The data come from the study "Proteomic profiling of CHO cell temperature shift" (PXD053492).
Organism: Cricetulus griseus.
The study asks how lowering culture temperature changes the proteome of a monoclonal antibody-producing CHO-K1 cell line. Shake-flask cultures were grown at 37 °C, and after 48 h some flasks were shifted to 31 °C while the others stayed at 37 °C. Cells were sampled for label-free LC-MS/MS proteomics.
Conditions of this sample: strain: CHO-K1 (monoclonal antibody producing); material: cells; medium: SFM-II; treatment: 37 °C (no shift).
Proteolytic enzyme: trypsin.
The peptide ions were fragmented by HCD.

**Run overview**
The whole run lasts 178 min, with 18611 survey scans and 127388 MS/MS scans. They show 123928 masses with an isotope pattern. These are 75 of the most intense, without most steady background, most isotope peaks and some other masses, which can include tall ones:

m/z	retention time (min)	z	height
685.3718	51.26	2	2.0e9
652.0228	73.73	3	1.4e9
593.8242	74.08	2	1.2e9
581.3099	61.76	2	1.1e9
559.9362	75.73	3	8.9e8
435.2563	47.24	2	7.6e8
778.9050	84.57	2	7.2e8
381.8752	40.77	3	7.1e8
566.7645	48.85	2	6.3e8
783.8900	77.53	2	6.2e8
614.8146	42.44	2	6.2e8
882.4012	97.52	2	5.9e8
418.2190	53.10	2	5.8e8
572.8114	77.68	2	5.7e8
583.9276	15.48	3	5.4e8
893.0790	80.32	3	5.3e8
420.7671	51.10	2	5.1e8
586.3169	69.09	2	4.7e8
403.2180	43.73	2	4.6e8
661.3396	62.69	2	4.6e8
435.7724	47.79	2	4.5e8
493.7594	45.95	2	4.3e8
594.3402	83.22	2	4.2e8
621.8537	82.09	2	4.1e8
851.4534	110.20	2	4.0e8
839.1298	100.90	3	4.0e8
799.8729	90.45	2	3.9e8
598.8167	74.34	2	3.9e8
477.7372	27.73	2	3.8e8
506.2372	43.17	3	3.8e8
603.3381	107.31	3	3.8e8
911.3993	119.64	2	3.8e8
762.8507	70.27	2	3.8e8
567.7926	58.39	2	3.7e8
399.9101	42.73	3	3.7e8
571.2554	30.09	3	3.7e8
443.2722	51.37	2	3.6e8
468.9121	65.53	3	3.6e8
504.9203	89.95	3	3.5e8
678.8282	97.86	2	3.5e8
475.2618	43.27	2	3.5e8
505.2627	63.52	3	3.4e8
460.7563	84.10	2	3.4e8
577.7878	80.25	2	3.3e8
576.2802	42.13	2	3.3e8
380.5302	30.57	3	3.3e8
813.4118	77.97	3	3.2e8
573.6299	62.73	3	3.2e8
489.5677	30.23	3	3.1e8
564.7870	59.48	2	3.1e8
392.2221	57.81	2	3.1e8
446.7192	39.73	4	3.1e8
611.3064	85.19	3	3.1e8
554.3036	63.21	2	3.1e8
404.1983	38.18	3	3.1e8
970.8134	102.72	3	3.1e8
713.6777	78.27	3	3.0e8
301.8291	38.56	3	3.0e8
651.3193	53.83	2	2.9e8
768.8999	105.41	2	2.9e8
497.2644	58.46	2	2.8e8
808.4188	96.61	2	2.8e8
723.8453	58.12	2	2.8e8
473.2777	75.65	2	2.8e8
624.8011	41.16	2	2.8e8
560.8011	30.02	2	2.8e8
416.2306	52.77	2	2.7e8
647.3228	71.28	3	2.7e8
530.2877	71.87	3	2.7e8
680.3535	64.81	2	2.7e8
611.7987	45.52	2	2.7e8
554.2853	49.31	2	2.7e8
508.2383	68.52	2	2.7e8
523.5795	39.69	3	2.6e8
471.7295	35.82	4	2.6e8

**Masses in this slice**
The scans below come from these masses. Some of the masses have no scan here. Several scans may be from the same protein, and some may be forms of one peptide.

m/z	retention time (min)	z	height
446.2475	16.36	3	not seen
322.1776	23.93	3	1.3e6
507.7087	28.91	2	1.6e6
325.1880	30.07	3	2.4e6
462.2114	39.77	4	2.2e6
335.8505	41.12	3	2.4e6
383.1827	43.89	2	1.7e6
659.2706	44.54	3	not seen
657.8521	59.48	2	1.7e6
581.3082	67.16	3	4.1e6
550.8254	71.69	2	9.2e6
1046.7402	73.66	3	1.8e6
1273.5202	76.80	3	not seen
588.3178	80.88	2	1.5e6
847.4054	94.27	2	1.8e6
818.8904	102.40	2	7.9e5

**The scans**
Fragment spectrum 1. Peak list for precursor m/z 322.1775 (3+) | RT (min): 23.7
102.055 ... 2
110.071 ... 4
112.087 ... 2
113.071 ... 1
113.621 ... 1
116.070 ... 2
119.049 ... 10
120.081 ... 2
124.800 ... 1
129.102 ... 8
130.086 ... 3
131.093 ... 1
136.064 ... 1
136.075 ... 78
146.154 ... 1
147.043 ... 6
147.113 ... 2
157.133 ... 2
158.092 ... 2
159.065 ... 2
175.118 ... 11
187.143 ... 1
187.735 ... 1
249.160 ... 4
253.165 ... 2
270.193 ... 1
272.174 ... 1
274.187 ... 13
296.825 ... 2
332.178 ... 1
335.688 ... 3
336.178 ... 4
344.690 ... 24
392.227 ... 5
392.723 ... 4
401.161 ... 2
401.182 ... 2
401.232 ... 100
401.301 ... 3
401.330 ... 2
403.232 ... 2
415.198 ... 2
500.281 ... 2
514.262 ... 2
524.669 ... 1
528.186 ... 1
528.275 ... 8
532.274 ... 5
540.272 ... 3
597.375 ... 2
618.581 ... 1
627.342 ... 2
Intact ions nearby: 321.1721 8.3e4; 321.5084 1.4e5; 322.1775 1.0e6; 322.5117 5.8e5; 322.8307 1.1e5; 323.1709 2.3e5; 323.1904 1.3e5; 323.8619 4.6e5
Proposed peptides:
#1 YLREEVR (99%)
Protein: La-related protein 4B isoform X2 (Larp4b, A0A8C2MX46)
Fragment assignments:
- y1, 175.12
- y2, 274.19
- y3, 403.23
- y4, 532.27
- y5^2, 344.69
- y6^2, 401.23
- y1-NH3, 158.09
- y4-H2O, 514.26
- y5-H2O^2, 335.69
- y5-NH3^2, 336.18
- y6-H2O^2, 392.23
- y6-NH3^2, 392.72
- a2, 249.16
- LR internal, 270.19
- LREE internal, 528.28
- immonium E, 102.06
- immonium R-NH3, 112.09
- immonium Y, 136.08

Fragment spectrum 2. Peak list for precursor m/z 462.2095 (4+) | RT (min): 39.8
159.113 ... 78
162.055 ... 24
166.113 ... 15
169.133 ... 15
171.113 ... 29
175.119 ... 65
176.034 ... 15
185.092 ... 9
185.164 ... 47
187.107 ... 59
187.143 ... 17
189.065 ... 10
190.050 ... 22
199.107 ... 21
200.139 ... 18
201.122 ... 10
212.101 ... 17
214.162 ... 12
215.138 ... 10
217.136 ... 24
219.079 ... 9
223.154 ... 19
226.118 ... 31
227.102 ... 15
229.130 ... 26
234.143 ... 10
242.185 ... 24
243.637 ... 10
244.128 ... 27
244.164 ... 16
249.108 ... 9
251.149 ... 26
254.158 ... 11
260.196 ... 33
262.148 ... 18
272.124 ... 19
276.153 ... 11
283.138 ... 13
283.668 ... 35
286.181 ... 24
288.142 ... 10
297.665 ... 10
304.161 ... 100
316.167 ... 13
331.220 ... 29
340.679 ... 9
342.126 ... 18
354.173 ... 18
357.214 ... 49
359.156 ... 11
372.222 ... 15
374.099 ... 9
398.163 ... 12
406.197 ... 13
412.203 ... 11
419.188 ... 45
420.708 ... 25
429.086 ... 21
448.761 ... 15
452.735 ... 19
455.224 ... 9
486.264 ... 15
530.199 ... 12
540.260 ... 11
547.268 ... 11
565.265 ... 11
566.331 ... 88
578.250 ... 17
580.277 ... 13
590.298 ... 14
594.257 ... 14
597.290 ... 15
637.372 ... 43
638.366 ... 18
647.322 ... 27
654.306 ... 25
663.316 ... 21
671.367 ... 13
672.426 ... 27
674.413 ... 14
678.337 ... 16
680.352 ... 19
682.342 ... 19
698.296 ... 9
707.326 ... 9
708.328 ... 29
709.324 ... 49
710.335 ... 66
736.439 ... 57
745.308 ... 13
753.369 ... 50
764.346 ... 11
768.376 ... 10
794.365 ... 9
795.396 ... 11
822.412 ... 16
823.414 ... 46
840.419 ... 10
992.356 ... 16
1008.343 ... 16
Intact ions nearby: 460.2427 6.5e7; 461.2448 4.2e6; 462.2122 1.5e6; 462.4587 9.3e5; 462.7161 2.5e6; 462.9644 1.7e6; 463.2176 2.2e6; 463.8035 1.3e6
Proposed peptides: unknown

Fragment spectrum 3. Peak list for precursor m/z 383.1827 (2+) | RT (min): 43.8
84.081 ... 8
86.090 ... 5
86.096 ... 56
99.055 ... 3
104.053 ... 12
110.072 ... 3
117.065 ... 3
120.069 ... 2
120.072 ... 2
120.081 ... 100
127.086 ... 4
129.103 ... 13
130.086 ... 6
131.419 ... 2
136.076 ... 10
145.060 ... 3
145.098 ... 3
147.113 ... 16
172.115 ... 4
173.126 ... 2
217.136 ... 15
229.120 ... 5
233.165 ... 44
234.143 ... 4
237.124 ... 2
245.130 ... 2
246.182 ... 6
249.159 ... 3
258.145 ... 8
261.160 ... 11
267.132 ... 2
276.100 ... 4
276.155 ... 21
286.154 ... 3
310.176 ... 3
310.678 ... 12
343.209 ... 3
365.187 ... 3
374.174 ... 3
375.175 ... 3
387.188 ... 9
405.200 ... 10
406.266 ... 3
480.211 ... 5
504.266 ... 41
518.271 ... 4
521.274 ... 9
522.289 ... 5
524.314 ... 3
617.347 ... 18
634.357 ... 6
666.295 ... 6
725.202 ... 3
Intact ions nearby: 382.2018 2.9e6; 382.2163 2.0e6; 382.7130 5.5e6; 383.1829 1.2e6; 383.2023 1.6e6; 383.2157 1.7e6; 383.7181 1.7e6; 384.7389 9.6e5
Proposed peptides: unassigned

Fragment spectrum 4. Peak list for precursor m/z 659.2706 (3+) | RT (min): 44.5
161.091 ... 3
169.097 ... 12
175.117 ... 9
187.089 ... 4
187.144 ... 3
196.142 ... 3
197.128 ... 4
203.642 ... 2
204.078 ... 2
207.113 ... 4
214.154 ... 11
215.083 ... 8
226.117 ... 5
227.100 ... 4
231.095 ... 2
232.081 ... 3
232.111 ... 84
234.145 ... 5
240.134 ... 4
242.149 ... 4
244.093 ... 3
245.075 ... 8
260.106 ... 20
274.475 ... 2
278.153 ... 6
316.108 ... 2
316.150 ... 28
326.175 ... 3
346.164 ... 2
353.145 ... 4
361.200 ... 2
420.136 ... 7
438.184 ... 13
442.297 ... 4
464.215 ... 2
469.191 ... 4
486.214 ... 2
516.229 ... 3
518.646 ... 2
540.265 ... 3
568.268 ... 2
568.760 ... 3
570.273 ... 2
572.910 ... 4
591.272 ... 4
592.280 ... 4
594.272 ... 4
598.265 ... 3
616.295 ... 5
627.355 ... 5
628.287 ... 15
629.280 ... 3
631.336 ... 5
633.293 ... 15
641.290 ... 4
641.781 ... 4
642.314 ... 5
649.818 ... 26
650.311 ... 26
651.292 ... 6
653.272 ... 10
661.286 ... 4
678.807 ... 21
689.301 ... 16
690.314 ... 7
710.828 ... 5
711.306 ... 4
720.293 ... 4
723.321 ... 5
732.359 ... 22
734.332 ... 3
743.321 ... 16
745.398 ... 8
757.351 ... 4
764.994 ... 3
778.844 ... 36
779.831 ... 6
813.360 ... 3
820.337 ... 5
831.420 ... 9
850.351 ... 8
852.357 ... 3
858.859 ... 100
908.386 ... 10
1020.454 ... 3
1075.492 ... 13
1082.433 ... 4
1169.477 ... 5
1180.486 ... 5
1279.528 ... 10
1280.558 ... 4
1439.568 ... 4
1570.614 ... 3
Proposed peptides:
#1 C[Carbamidomethyl]VC[Carbamidomethyl]AEGYRQEEGVC[Carbamidomethyl]MK (99%)
Protein: protein disulfide-isomerase (Creld1, G3GX32)
Fragment assignments:
- y2, 278.15
- y3, 438.18
- y5, 594.27
- y6, 723.32
- y7, 852.36
- y9^2, 568.76
- y11^2, 678.81
- y12^2, 743.32
- y13^2, 778.84
- y14^2, 858.86
- y14^3, 572.91
- y15^2, 908.39
- b2, 260.11
- b3, 420.14
- b12, 1439.57
- b12^2, 720.29
- y10-H2O^2, 641.29
- y10-NH3^2, 641.78
- y14-NH3^2, 850.35
- a2, 232.11
- p-H2O^3, 653.27

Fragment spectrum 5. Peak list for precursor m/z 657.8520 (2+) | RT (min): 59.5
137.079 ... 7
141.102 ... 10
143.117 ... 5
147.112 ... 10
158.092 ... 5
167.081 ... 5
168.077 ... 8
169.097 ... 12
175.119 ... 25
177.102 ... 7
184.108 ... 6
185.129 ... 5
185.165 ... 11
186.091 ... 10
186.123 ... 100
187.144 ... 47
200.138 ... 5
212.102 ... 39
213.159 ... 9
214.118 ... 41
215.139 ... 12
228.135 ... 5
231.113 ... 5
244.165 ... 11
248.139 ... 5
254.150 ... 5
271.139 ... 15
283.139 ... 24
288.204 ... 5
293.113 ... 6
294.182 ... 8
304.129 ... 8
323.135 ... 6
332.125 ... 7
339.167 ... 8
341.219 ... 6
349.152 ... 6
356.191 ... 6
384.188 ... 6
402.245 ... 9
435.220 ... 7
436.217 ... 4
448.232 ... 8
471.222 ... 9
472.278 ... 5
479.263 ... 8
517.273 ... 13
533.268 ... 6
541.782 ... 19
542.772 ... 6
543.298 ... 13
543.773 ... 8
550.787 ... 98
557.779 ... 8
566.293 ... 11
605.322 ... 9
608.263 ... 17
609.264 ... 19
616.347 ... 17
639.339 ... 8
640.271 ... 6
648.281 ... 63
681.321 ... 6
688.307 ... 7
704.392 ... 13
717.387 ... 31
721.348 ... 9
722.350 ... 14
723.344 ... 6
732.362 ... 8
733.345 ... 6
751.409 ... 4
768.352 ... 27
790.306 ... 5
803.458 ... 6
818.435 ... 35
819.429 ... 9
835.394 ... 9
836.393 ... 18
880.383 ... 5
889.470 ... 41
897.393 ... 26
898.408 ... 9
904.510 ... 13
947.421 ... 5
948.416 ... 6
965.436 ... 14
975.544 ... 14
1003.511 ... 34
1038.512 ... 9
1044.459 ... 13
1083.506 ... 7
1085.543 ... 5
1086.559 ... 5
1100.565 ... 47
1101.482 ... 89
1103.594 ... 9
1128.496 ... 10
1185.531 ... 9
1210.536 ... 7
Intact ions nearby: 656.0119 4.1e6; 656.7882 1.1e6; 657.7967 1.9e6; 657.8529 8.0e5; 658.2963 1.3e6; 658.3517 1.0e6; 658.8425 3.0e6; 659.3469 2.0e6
Proposed peptides:
#1 TLPNATTVDNIR (99%)
Protein: DNA mismatch repair protein MLH1 (H671_4g11862, A0A061I5I4)
Fragment assignments:
- y1, 175.12
- y2, 288.20
- y3, 402.25
- y4, 517.27
- y5, 616.35
- y6, 717.39
- y7, 818.44
- y8, 889.47
- y9, 1003.51
- y10, 1100.57
- y10^2, 550.79
- b2, 215.14
- y1-NH3, 158.09
- y10-H2O^2, 541.78
- b3-H2O, 294.18
- b5-H2O, 479.26
- a2, 187.14
- PNA internal, 283.14
- PNAT internal, 384.19
Probably mixed in: NVGFESDSGGAFK, charge 2, m/z 657.80; its peaks: y1 147.11, b2 214.12, b3 271.14, y6 566.29, y7 681.32, y8 768.35, y9 897.39, y10 1044.46, y11 1101.48

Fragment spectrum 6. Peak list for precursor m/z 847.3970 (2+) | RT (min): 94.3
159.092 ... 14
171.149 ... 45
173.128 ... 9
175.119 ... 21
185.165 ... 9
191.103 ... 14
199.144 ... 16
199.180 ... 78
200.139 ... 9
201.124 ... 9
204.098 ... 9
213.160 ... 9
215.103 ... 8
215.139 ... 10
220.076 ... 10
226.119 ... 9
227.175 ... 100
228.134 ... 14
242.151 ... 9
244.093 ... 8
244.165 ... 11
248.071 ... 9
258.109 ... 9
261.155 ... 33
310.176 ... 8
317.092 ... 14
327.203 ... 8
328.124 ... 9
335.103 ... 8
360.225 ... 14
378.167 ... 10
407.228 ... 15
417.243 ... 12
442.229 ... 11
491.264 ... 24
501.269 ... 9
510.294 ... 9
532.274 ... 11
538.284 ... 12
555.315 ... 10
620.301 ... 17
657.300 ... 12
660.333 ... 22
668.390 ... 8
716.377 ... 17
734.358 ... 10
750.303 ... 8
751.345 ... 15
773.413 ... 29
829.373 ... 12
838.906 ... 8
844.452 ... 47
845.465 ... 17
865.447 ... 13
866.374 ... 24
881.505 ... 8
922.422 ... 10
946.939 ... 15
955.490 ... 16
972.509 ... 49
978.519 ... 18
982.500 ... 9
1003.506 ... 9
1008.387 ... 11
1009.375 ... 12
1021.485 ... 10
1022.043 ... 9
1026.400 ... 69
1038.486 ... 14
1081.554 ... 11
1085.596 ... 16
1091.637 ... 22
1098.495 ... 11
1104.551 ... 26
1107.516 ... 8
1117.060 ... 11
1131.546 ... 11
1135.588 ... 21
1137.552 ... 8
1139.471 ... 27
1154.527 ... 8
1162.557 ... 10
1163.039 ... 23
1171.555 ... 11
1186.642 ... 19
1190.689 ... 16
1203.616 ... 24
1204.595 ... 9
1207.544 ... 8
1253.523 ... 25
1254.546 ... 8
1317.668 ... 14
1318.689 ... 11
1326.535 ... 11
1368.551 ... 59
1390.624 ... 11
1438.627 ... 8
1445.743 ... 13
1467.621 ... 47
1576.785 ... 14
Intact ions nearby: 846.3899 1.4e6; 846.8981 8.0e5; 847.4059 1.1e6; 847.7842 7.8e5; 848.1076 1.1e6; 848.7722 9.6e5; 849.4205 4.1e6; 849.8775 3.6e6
Proposed peptides:
#1 ILVDNLC[Carbamidomethyl]DMEMVNK (99%)
Protein: Protein phosphatase 1 regulatory subunit (A0A8C2MD94)
Fragment assignments:
- y2, 261.16
- y3, 360.23
- y4, 491.26
- y5, 620.30
- y6, 751.35
- y7, 866.37
- y8, 1026.40
- y9, 1139.47
- y10, 1253.52
- y11, 1368.55
- y12, 1467.62
- b2, 227.18
- b5, 555.32
- b6, 668.39
- y8-H2O, 1008.39
- y8-NH3, 1009.38
- b5-NH3, 538.28
- a2, 199.18
- LVDN internal, 442.23
Probably mixed in: VDYIVTEEEINLTR, charge 2, m/z 847.43; its peaks: y1 175.12, b2 215.10, b3 378.17, y8 1003.51, y9 1104.55, y10 1203.62

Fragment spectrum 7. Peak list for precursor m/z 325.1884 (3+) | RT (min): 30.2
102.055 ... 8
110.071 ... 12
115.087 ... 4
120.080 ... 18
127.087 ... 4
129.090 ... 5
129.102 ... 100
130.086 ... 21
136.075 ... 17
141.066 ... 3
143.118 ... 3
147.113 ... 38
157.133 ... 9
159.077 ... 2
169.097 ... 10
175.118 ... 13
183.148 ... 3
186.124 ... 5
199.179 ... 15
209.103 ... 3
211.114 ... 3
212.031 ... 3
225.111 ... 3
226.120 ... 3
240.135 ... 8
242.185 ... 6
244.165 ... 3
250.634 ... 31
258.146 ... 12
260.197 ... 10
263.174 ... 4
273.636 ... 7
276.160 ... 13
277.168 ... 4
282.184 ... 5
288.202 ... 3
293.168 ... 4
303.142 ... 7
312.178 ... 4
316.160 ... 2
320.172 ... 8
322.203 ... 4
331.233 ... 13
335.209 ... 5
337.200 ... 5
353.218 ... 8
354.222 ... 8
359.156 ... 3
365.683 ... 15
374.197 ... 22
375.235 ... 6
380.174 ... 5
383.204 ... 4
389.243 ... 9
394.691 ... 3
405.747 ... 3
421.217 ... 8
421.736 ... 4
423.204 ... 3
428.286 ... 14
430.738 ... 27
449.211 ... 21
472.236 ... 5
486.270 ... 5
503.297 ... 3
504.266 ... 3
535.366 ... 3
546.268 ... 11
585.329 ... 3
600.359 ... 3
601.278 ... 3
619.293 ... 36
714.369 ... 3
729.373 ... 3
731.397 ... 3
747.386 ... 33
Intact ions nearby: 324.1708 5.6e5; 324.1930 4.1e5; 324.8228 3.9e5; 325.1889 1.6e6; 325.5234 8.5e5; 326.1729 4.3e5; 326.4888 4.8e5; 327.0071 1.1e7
Proposed peptides:
#1 YREPPALK (90%)
Protein: La-related protein 4B isoform X2 (Larp4b, A0A8C2MX46)
Fragment assignments:
- y1, 147.11
- y2, 260.20
- y3, 331.23
- y4, 428.29
- y5^2, 263.17
- y7^2, 405.75
- b2, 320.17
- b3, 449.21
- b3^2, 225.11
- b4, 546.27
- b4^2, 273.64
- b6, 714.37
- y1-H2O, 129.10
- y1-NH3, 130.09
- y2-H2O, 242.19
- b2-NH3, 303.14
- a3, 421.22
- PAL internal, 282.18
- REP internal, 383.20
- immonium E, 102.06
- immonium Y, 136.08
Probably mixed in: LIKDDIEK, charge 3, m/z 325.19; its peaks: y3 389.24, y4 504.27, b5 585.33, y5 619.29, y6 747.39

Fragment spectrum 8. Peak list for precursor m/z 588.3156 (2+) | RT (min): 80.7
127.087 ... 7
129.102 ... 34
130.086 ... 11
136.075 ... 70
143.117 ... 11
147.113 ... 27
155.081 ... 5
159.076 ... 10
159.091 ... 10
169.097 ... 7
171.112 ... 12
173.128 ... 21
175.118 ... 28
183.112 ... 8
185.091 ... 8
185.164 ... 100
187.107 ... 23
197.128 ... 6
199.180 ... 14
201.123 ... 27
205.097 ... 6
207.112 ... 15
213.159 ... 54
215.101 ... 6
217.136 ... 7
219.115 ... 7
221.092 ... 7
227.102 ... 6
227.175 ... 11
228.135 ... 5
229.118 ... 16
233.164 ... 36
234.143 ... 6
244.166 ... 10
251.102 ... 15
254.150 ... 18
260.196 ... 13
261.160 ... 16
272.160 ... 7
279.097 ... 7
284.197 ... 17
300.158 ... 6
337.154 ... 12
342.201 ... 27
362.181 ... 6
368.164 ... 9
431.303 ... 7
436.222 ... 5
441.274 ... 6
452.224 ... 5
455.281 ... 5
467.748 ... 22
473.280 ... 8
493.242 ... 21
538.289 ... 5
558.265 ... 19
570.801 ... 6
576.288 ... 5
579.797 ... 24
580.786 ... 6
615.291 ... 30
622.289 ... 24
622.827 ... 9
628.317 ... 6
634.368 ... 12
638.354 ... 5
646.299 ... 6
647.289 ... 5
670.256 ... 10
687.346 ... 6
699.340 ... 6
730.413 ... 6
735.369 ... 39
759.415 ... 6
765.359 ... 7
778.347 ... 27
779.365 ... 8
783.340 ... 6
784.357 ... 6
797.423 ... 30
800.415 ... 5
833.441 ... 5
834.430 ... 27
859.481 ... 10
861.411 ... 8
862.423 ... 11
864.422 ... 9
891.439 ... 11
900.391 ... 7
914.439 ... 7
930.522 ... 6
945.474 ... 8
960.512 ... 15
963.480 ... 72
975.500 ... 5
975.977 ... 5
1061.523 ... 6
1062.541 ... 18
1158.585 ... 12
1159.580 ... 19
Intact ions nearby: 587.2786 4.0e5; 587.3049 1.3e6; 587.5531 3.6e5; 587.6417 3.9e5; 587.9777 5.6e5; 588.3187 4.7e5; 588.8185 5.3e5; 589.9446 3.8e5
Proposed peptides:
#1 LVEVLEGVCSK (99%)
Protein: protein disulfide-isomerase (Creld1, G3GX32)
Fragment assignments:
- y1, 147.11
- y2, 234.14
- y3, 337.15
- y4, 436.22
- y5, 493.24
- y6, 622.29
- y7, 735.37
- y8, 834.43
- y9, 963.48
- y10, 1062.54
- b2, 213.16
- b3, 342.20
- b4, 441.27
- y1-H2O, 129.10
- y1-NH3, 130.09
- y9-H2O, 945.47
- a2, 185.16

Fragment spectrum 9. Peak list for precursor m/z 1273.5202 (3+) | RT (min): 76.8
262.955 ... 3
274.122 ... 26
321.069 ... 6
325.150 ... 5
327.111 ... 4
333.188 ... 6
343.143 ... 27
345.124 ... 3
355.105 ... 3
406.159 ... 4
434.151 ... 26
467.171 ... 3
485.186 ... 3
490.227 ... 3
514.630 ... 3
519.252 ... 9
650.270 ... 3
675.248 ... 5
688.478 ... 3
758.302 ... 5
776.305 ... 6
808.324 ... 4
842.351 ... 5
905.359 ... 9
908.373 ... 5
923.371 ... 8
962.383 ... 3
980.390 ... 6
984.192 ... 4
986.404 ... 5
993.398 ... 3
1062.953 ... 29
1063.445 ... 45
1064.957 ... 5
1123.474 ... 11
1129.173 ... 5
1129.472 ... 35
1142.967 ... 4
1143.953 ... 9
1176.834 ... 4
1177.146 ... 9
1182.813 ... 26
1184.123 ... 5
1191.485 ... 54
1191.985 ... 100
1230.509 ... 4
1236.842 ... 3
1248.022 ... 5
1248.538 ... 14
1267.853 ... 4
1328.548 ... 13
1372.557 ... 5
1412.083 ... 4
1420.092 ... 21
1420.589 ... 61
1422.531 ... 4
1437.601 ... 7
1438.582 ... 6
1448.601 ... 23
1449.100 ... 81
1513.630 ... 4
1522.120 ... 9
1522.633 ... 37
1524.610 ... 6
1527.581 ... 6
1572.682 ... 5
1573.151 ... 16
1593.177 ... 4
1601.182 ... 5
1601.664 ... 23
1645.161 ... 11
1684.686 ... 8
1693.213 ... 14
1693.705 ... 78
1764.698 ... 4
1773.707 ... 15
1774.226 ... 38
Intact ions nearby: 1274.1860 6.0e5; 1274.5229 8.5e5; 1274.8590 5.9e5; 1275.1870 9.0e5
Proposed peptides:
#1 LC[Carbamidomethyl]C[Carbamidomethyl]PSGTFGPSC[Carbamidomethyl]LPC[Carbamidomethyl]PGGTERPC[Carbamidomethyl]GGYGQC[Carbamidomethyl]EGEGTR (99%)
Protein: protein disulfide-isomerase (Creld1, G3GX32)
Fragment assignments:
- y3, 333.19
- y5, 519.25
- y7, 808.32
- y9, 993.40
- y14, 1527.58
- y15^2, 842.35
- y20^2, 1062.95
- y21^2, 1142.97
- y22^2, 1191.49
- y23^2, 1248.02
- y26^2, 1420.09
- y27^2, 1448.60
- y28^2, 1522.12
- y29^2, 1572.68
- y30^2, 1601.18
- y32^2, 1693.21
- b2, 274.12
- b3, 434.15
- b6, 675.25
- b7, 776.31
- b8, 923.37
- b9, 980.39
- b13, 1437.60
- y28-NH3^2, 1513.63
- y32-NH3^2, 1684.69
- y33-NH3^2, 1764.70
- b7-H2O, 758.30
- b8-H2O, 905.36
- b9-H2O, 962.38
- b16-H2O, 1773.71
- a3, 406.16
- p-NH3^3, 1267.85
- C[Carbamidomethyl]PS-H2O internal, 327.11
- C[Carbamidomethyl]PS internal, 345.12
- PSGTF internal, 490.23
- y22^2 M+1, 1191.99
- y26^2 M+1, 1420.59

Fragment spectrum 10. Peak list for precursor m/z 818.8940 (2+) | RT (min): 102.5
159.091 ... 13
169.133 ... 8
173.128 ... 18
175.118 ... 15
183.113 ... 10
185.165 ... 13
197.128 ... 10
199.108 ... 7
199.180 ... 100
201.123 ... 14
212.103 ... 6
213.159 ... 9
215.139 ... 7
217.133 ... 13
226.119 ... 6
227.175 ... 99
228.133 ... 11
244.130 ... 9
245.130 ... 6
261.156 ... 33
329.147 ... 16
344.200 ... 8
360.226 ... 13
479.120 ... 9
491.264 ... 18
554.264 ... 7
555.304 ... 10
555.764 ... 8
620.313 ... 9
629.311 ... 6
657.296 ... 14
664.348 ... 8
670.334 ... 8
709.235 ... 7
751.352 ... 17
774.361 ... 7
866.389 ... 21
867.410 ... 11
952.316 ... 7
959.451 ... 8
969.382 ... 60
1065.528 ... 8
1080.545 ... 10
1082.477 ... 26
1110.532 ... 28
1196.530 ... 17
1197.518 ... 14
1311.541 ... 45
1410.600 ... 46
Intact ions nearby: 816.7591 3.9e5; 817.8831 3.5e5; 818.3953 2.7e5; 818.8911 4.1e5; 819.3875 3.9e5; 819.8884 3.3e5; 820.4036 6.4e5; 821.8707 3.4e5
Relative to scan 6, this peptide measures about 57.01 Da lighter. Shared peaks include scan 6's b2, b5, y2, y3, y4, y5, y6 and y7. Shifted by that mass: that scan's y8 to 969.38, y9 to 1082.48, y10 to 1196.53, y11 to 1311.54, y12 to 1410.60.
Proposed peptides:
#1 ILVDNLCDMEMVNK (99%)
Protein: Protein phosphatase 1 regulatory subunit (A0A8C2MD94)
Fragment assignments:
- y2, 261.16
- y3, 360.23
- y4, 491.26
- y5, 620.31
- y6, 751.35
- y7, 866.39
- y8, 969.38
- y9, 1082.48
- y10, 1196.53
- y11, 1311.54
- y12, 1410.60
- b2, 227.18
- b5, 555.30
- y2-NH3, 244.13
- a2, 199.18
- LV-CO internal, 185.17
- LV internal, 213.16
- NL internal, 228.13
- VDN internal, 329.15

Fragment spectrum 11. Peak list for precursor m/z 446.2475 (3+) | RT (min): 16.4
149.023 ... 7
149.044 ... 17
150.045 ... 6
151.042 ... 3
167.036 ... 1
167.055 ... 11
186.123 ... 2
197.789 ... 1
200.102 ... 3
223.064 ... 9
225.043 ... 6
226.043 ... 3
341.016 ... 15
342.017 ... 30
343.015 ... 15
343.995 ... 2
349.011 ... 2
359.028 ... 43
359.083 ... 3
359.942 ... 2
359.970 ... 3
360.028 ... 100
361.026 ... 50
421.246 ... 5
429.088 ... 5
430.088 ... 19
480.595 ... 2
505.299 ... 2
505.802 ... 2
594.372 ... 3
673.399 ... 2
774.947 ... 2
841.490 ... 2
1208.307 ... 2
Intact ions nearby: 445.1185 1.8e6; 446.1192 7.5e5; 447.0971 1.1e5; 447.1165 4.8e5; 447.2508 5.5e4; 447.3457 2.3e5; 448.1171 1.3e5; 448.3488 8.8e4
Proposed peptides:
#1 AQQPAPASSPVKR (90%)
Protein: MKL/myocardin-like protein 1 (I79_015155, G3HW08)
Fragment assignments:
- y6, 673.40
- y8, 841.49
- y8^2, 421.25
- y10^2, 505.30
- b2, 200.10
- y10^2 M+1, 505.80

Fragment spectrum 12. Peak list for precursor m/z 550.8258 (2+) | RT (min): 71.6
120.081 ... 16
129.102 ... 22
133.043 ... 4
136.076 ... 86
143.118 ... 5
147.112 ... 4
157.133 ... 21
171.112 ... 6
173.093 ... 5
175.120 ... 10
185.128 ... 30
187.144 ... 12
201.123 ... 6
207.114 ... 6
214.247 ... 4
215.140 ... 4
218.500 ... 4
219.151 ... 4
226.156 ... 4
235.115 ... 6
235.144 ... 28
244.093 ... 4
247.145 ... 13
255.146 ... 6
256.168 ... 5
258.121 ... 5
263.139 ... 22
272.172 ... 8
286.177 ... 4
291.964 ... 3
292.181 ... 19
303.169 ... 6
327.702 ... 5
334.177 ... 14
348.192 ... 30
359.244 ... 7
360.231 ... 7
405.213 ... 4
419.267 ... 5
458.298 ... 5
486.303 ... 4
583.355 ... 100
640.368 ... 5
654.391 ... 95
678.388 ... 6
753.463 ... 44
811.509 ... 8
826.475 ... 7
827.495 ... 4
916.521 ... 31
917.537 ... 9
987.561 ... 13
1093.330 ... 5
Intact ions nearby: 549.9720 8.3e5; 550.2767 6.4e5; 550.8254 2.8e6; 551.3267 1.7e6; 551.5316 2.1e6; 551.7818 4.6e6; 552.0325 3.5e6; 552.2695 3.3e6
Proposed peptides:
#1 LAYVAPTIPR (99%)
Protein: Protein phosphatase 1 regulatory subunit (A0A8C2MD94)
Fragment assignments:
- y1, 175.12
- y2, 272.17
- y4, 486.30
- y5, 583.36
- y5^2, 292.18
- y6, 654.39
- y6^2, 327.70
- y7, 753.46
- y8, 916.52
- y9, 987.56
- b2, 185.13
- b3, 348.19
- y2-NH3, 255.15
- a2, 157.13
- VA-CO internal, 143.12
- VA internal, 171.11
- TI-CO internal, 187.14
- TI internal, 215.14
- YV-CO internal, 235.14
- YV internal, 263.14
- AYV internal, 334.18
- AYVA internal, 405.21
- immonium Y, 136.08

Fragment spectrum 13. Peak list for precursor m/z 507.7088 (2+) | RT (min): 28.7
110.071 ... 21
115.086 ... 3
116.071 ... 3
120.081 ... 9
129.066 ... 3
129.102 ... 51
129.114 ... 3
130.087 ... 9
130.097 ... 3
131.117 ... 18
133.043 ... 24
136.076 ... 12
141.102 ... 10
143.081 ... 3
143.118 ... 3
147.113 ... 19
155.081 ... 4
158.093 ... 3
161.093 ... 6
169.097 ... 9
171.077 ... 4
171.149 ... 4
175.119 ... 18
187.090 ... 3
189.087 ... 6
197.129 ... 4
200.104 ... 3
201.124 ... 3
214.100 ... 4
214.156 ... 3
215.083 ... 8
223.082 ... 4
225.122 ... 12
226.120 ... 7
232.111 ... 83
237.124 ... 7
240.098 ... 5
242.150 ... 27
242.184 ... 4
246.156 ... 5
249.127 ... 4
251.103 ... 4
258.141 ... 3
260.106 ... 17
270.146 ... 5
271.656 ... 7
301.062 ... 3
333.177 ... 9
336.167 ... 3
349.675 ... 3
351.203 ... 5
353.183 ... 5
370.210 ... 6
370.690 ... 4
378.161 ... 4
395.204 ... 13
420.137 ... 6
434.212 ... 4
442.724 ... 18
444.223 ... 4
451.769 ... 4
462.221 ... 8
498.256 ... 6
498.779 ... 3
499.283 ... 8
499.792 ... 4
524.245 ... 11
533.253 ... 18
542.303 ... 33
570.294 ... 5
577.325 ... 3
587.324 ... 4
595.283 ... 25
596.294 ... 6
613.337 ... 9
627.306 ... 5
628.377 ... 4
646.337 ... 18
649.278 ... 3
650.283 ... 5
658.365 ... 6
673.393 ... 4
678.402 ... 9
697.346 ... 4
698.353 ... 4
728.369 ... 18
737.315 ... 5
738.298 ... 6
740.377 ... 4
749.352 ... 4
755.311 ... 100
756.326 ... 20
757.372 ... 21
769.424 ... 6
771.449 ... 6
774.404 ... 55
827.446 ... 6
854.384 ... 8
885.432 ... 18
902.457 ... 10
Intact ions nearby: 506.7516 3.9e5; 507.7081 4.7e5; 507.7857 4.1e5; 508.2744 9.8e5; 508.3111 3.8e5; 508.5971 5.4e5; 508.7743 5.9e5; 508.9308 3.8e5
Against scan 4, this peptide measures about 961.39 Da lighter. Shared peaks include scan 4's b2 and b3. Moved by the same mass, divided by the ion's charge: that scan's y14^2 to 378.16 (y6^2 here).
Proposed peptides:
#1 C[Carbamidomethyl]VC[Carbamidomethyl]AEGYR (99%)
Protein: protein disulfide-isomerase (Creld1, G3GX32)
Fragment assignments:
- y1, 175.12
- y3, 395.20
- y4, 524.25
- y5, 595.28
- y6, 755.31
- y6^2, 378.16
- y7, 854.38
- b2, 260.11
- b3, 420.14
- y1-NH3, 158.09
- a1, 133.04
- a2, 232.11
- immonium R, 129.11
- immonium Y, 136.08
Probably mixed in: IQQIAEGEK, charge 2, m/z 508.28; its peaks: y1 147.11, b2 242.15, y3 333.18, b3 370.21, y4 462.22, y5 533.25, y6 646.34, y7 774.40, y8 902.46

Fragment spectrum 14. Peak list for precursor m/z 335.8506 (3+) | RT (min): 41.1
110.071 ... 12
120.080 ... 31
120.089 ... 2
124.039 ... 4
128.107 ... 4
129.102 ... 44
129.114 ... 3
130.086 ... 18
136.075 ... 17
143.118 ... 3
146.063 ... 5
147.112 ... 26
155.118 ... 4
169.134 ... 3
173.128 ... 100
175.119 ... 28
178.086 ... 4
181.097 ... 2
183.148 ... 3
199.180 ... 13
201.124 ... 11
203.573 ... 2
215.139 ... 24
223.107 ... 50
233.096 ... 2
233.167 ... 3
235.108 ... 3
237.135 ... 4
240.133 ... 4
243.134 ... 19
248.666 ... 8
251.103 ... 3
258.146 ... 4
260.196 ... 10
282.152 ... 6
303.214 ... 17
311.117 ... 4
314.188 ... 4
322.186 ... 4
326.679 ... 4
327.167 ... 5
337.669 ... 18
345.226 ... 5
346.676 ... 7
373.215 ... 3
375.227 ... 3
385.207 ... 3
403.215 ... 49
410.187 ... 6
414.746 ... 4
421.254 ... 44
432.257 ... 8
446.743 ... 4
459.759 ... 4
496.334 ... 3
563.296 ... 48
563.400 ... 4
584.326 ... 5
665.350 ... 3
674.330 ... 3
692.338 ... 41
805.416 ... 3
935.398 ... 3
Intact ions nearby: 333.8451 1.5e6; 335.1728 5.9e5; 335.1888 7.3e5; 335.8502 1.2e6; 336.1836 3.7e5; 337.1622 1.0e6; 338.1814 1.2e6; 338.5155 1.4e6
Proposed peptides:
#1 SLLEMEKR (99%)
Protein: Protein phosphatase 1 regulatory subunit (A0A8C2MD94)
Fragment assignments:
- y1, 175.12
- y2, 303.21
- y3, 432.26
- y4, 563.30
- y4^2, 282.15
- y5, 692.34
- y5^2, 346.68
- y6, 805.42
- y6^2, 403.22
- y7^2, 459.76
- b2, 201.12
- y5-H2O, 674.33
- y5-H2O^2, 337.67
- a2, 173.13
- LE-CO internal, 215.14
- EK-H2O internal, 240.13
- LE internal, 243.13
- EK internal, 258.15
- immonium R, 129.11

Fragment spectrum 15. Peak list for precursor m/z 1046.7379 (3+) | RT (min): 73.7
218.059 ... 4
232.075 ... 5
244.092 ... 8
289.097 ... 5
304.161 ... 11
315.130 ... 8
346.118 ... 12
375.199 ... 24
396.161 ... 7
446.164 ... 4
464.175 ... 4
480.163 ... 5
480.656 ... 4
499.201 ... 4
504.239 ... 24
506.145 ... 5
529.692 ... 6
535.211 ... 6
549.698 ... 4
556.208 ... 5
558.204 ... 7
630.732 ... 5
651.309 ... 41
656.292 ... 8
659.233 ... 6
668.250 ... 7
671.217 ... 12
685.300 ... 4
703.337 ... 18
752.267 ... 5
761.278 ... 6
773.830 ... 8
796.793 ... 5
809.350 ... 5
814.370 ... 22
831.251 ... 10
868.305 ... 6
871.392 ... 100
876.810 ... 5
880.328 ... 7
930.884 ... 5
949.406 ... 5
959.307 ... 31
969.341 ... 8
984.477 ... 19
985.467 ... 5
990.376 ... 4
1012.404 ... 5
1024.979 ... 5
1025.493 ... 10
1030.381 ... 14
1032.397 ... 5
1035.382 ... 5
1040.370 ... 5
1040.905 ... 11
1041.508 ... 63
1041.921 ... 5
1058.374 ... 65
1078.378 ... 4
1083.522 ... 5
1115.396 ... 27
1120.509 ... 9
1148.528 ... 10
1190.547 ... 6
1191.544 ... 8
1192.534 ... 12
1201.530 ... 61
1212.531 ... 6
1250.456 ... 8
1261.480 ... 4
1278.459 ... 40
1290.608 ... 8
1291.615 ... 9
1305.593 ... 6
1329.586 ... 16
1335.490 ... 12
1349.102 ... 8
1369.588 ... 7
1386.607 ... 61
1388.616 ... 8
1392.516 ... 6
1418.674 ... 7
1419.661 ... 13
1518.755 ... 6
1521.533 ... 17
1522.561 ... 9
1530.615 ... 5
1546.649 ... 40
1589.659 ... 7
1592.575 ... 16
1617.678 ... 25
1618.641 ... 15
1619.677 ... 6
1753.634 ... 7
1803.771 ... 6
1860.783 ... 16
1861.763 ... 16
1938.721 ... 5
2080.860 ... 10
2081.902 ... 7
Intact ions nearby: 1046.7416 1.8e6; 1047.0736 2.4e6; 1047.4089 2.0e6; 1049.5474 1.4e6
Proposed peptides:
#1 GGSGHC[Carbamidomethyl]DC[Carbamidomethyl]QVGYGGEAC[Carbamidomethyl]GQC[Carbamidomethyl]GLGYFEAER (99%)
Protein: protein disulfide-isomerase (Creld1, G3GX32)
Fragment assignments:
- y2, 304.16
- y3, 375.20
- y4, 504.24
- y5, 651.31
- y6, 814.37
- y7, 871.39
- y8, 984.48
- y9, 1041.51
- y10, 1201.53
- y11, 1329.59
- y12, 1386.61
- y13, 1546.65
- y13^2, 773.83
- y14, 1617.68
- y14^2, 809.35
- y16, 1803.77
- y17, 1860.78
- y17^2, 930.88
- y18^2, 1012.40
- y19, 2080.86
- b5, 396.16
- b7, 671.22
- b8, 831.25
- b9, 959.31
- b9^2, 480.16
- b10, 1058.37
- b10^2, 529.69
- b11, 1115.40
- b11^2, 558.20
- b12, 1278.46
- b13, 1335.49
- b13^2, 668.25
- b14, 1392.52
- b15, 1521.53
- b15^2, 761.28
- b16, 1592.58
- b16^2, 796.79
- b17^2, 876.81
- b19^2, 969.34
- y11-H2O^2, 656.29
- y12-NH3, 1369.59
- y12-NH3^2, 685.30
- y19-NH3^2, 1032.40
- b10-H2O, 1040.37
- b11-NH3^2, 549.70
- b12-H2O^2, 630.73
- b13-H2O^2, 659.23
- b15-H2O^2, 752.27
- b17-NH3^2, 868.31
- a10, 1030.38
- C[Carbamidomethyl]G internal, 218.06
- AC[Carbamidomethyl] internal, 232.08
- GGE internal, 244.09
- C[Carbamidomethyl]Q internal, 289.10
- GGEA internal, 315.13
- C[Carbamidomethyl]GQ internal, 346.12
- C[Carbamidomethyl]GQC[Carbamidomethyl] internal, 506.15

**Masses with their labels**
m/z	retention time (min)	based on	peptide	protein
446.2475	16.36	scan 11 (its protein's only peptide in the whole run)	AQQPAPASSPVKR	MKL/myocardin-like protein 1 (G3HW08) (rests on one peptide)
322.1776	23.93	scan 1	YLREEVR	Larp4b
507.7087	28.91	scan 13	C[Carbamidomethyl]VC[Carbamidomethyl]AEGYR	Creld1
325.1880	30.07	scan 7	YREPPALK	Larp4b
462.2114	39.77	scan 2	not assigned	-
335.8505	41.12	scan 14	SLLEMEKR	Protein phosphatase 1 regulatory subunit (A0A8C2MD94)
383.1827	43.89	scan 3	not assigned	-
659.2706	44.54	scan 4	C[Carbamidomethyl]VC[Carbamidomethyl]AEGYRQEEGVC[Carbamidomethyl]MK	Creld1
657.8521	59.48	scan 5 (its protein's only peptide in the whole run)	TLPNATTVDNIR	DNA mismatch repair protein MLH1 (A0A061I5I4) (rests on one peptide)
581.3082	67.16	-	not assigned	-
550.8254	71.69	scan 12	LAYVAPTIPR	Protein phosphatase 1 regulatory subunit (A0A8C2MD94)
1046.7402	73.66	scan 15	GGSGHC[Carbamidomethyl]DC[Carbamidomethyl]QVGYGGEAC[Carbamidomethyl]GQC[Carbamidomethyl]GLGYFEAER	Creld1
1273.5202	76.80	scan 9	LC[Carbamidomethyl]C[Carbamidomethyl]PSGTFGPSC[Carbamidomethyl]LPC[Carbamidomethyl]PGGTERPC[Carbamidomethyl]GGYGQC[Carbamidomethyl]EGEGTR	Creld1
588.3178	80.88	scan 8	LVEVLEGVCSK	Creld1
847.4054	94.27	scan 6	ILVDNLC[Carbamidomethyl]DMEMVNK	Protein phosphatase 1 regulatory subunit (A0A8C2MD94)
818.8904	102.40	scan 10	ILVDNLCDMEMVNK	Protein phosphatase 1 regulatory subunit (A0A8C2MD94)

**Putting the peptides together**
- Scans 1 and 7: 2 peptides of La-related protein 4B isoform X2 (Larp4b, A0A8C2MX46). These scans cover residues 290-296 and 692-699 of its 737 residues.
- Scans 4, 8, 9, 13 and 15: 5 peptides of protein disulfide-isomerase (Creld1, G3GX32). These scans cover residues 90-100, 141-204 and 330-345 of its 420 residues.
- Scans 6, 10, 12 and 14: 3 peptides of Protein phosphatase 1 regulatory subunit (A0A8C2MD94). These scans cover residues 250-263, 494-503 and 979-986 of its 1031 residues.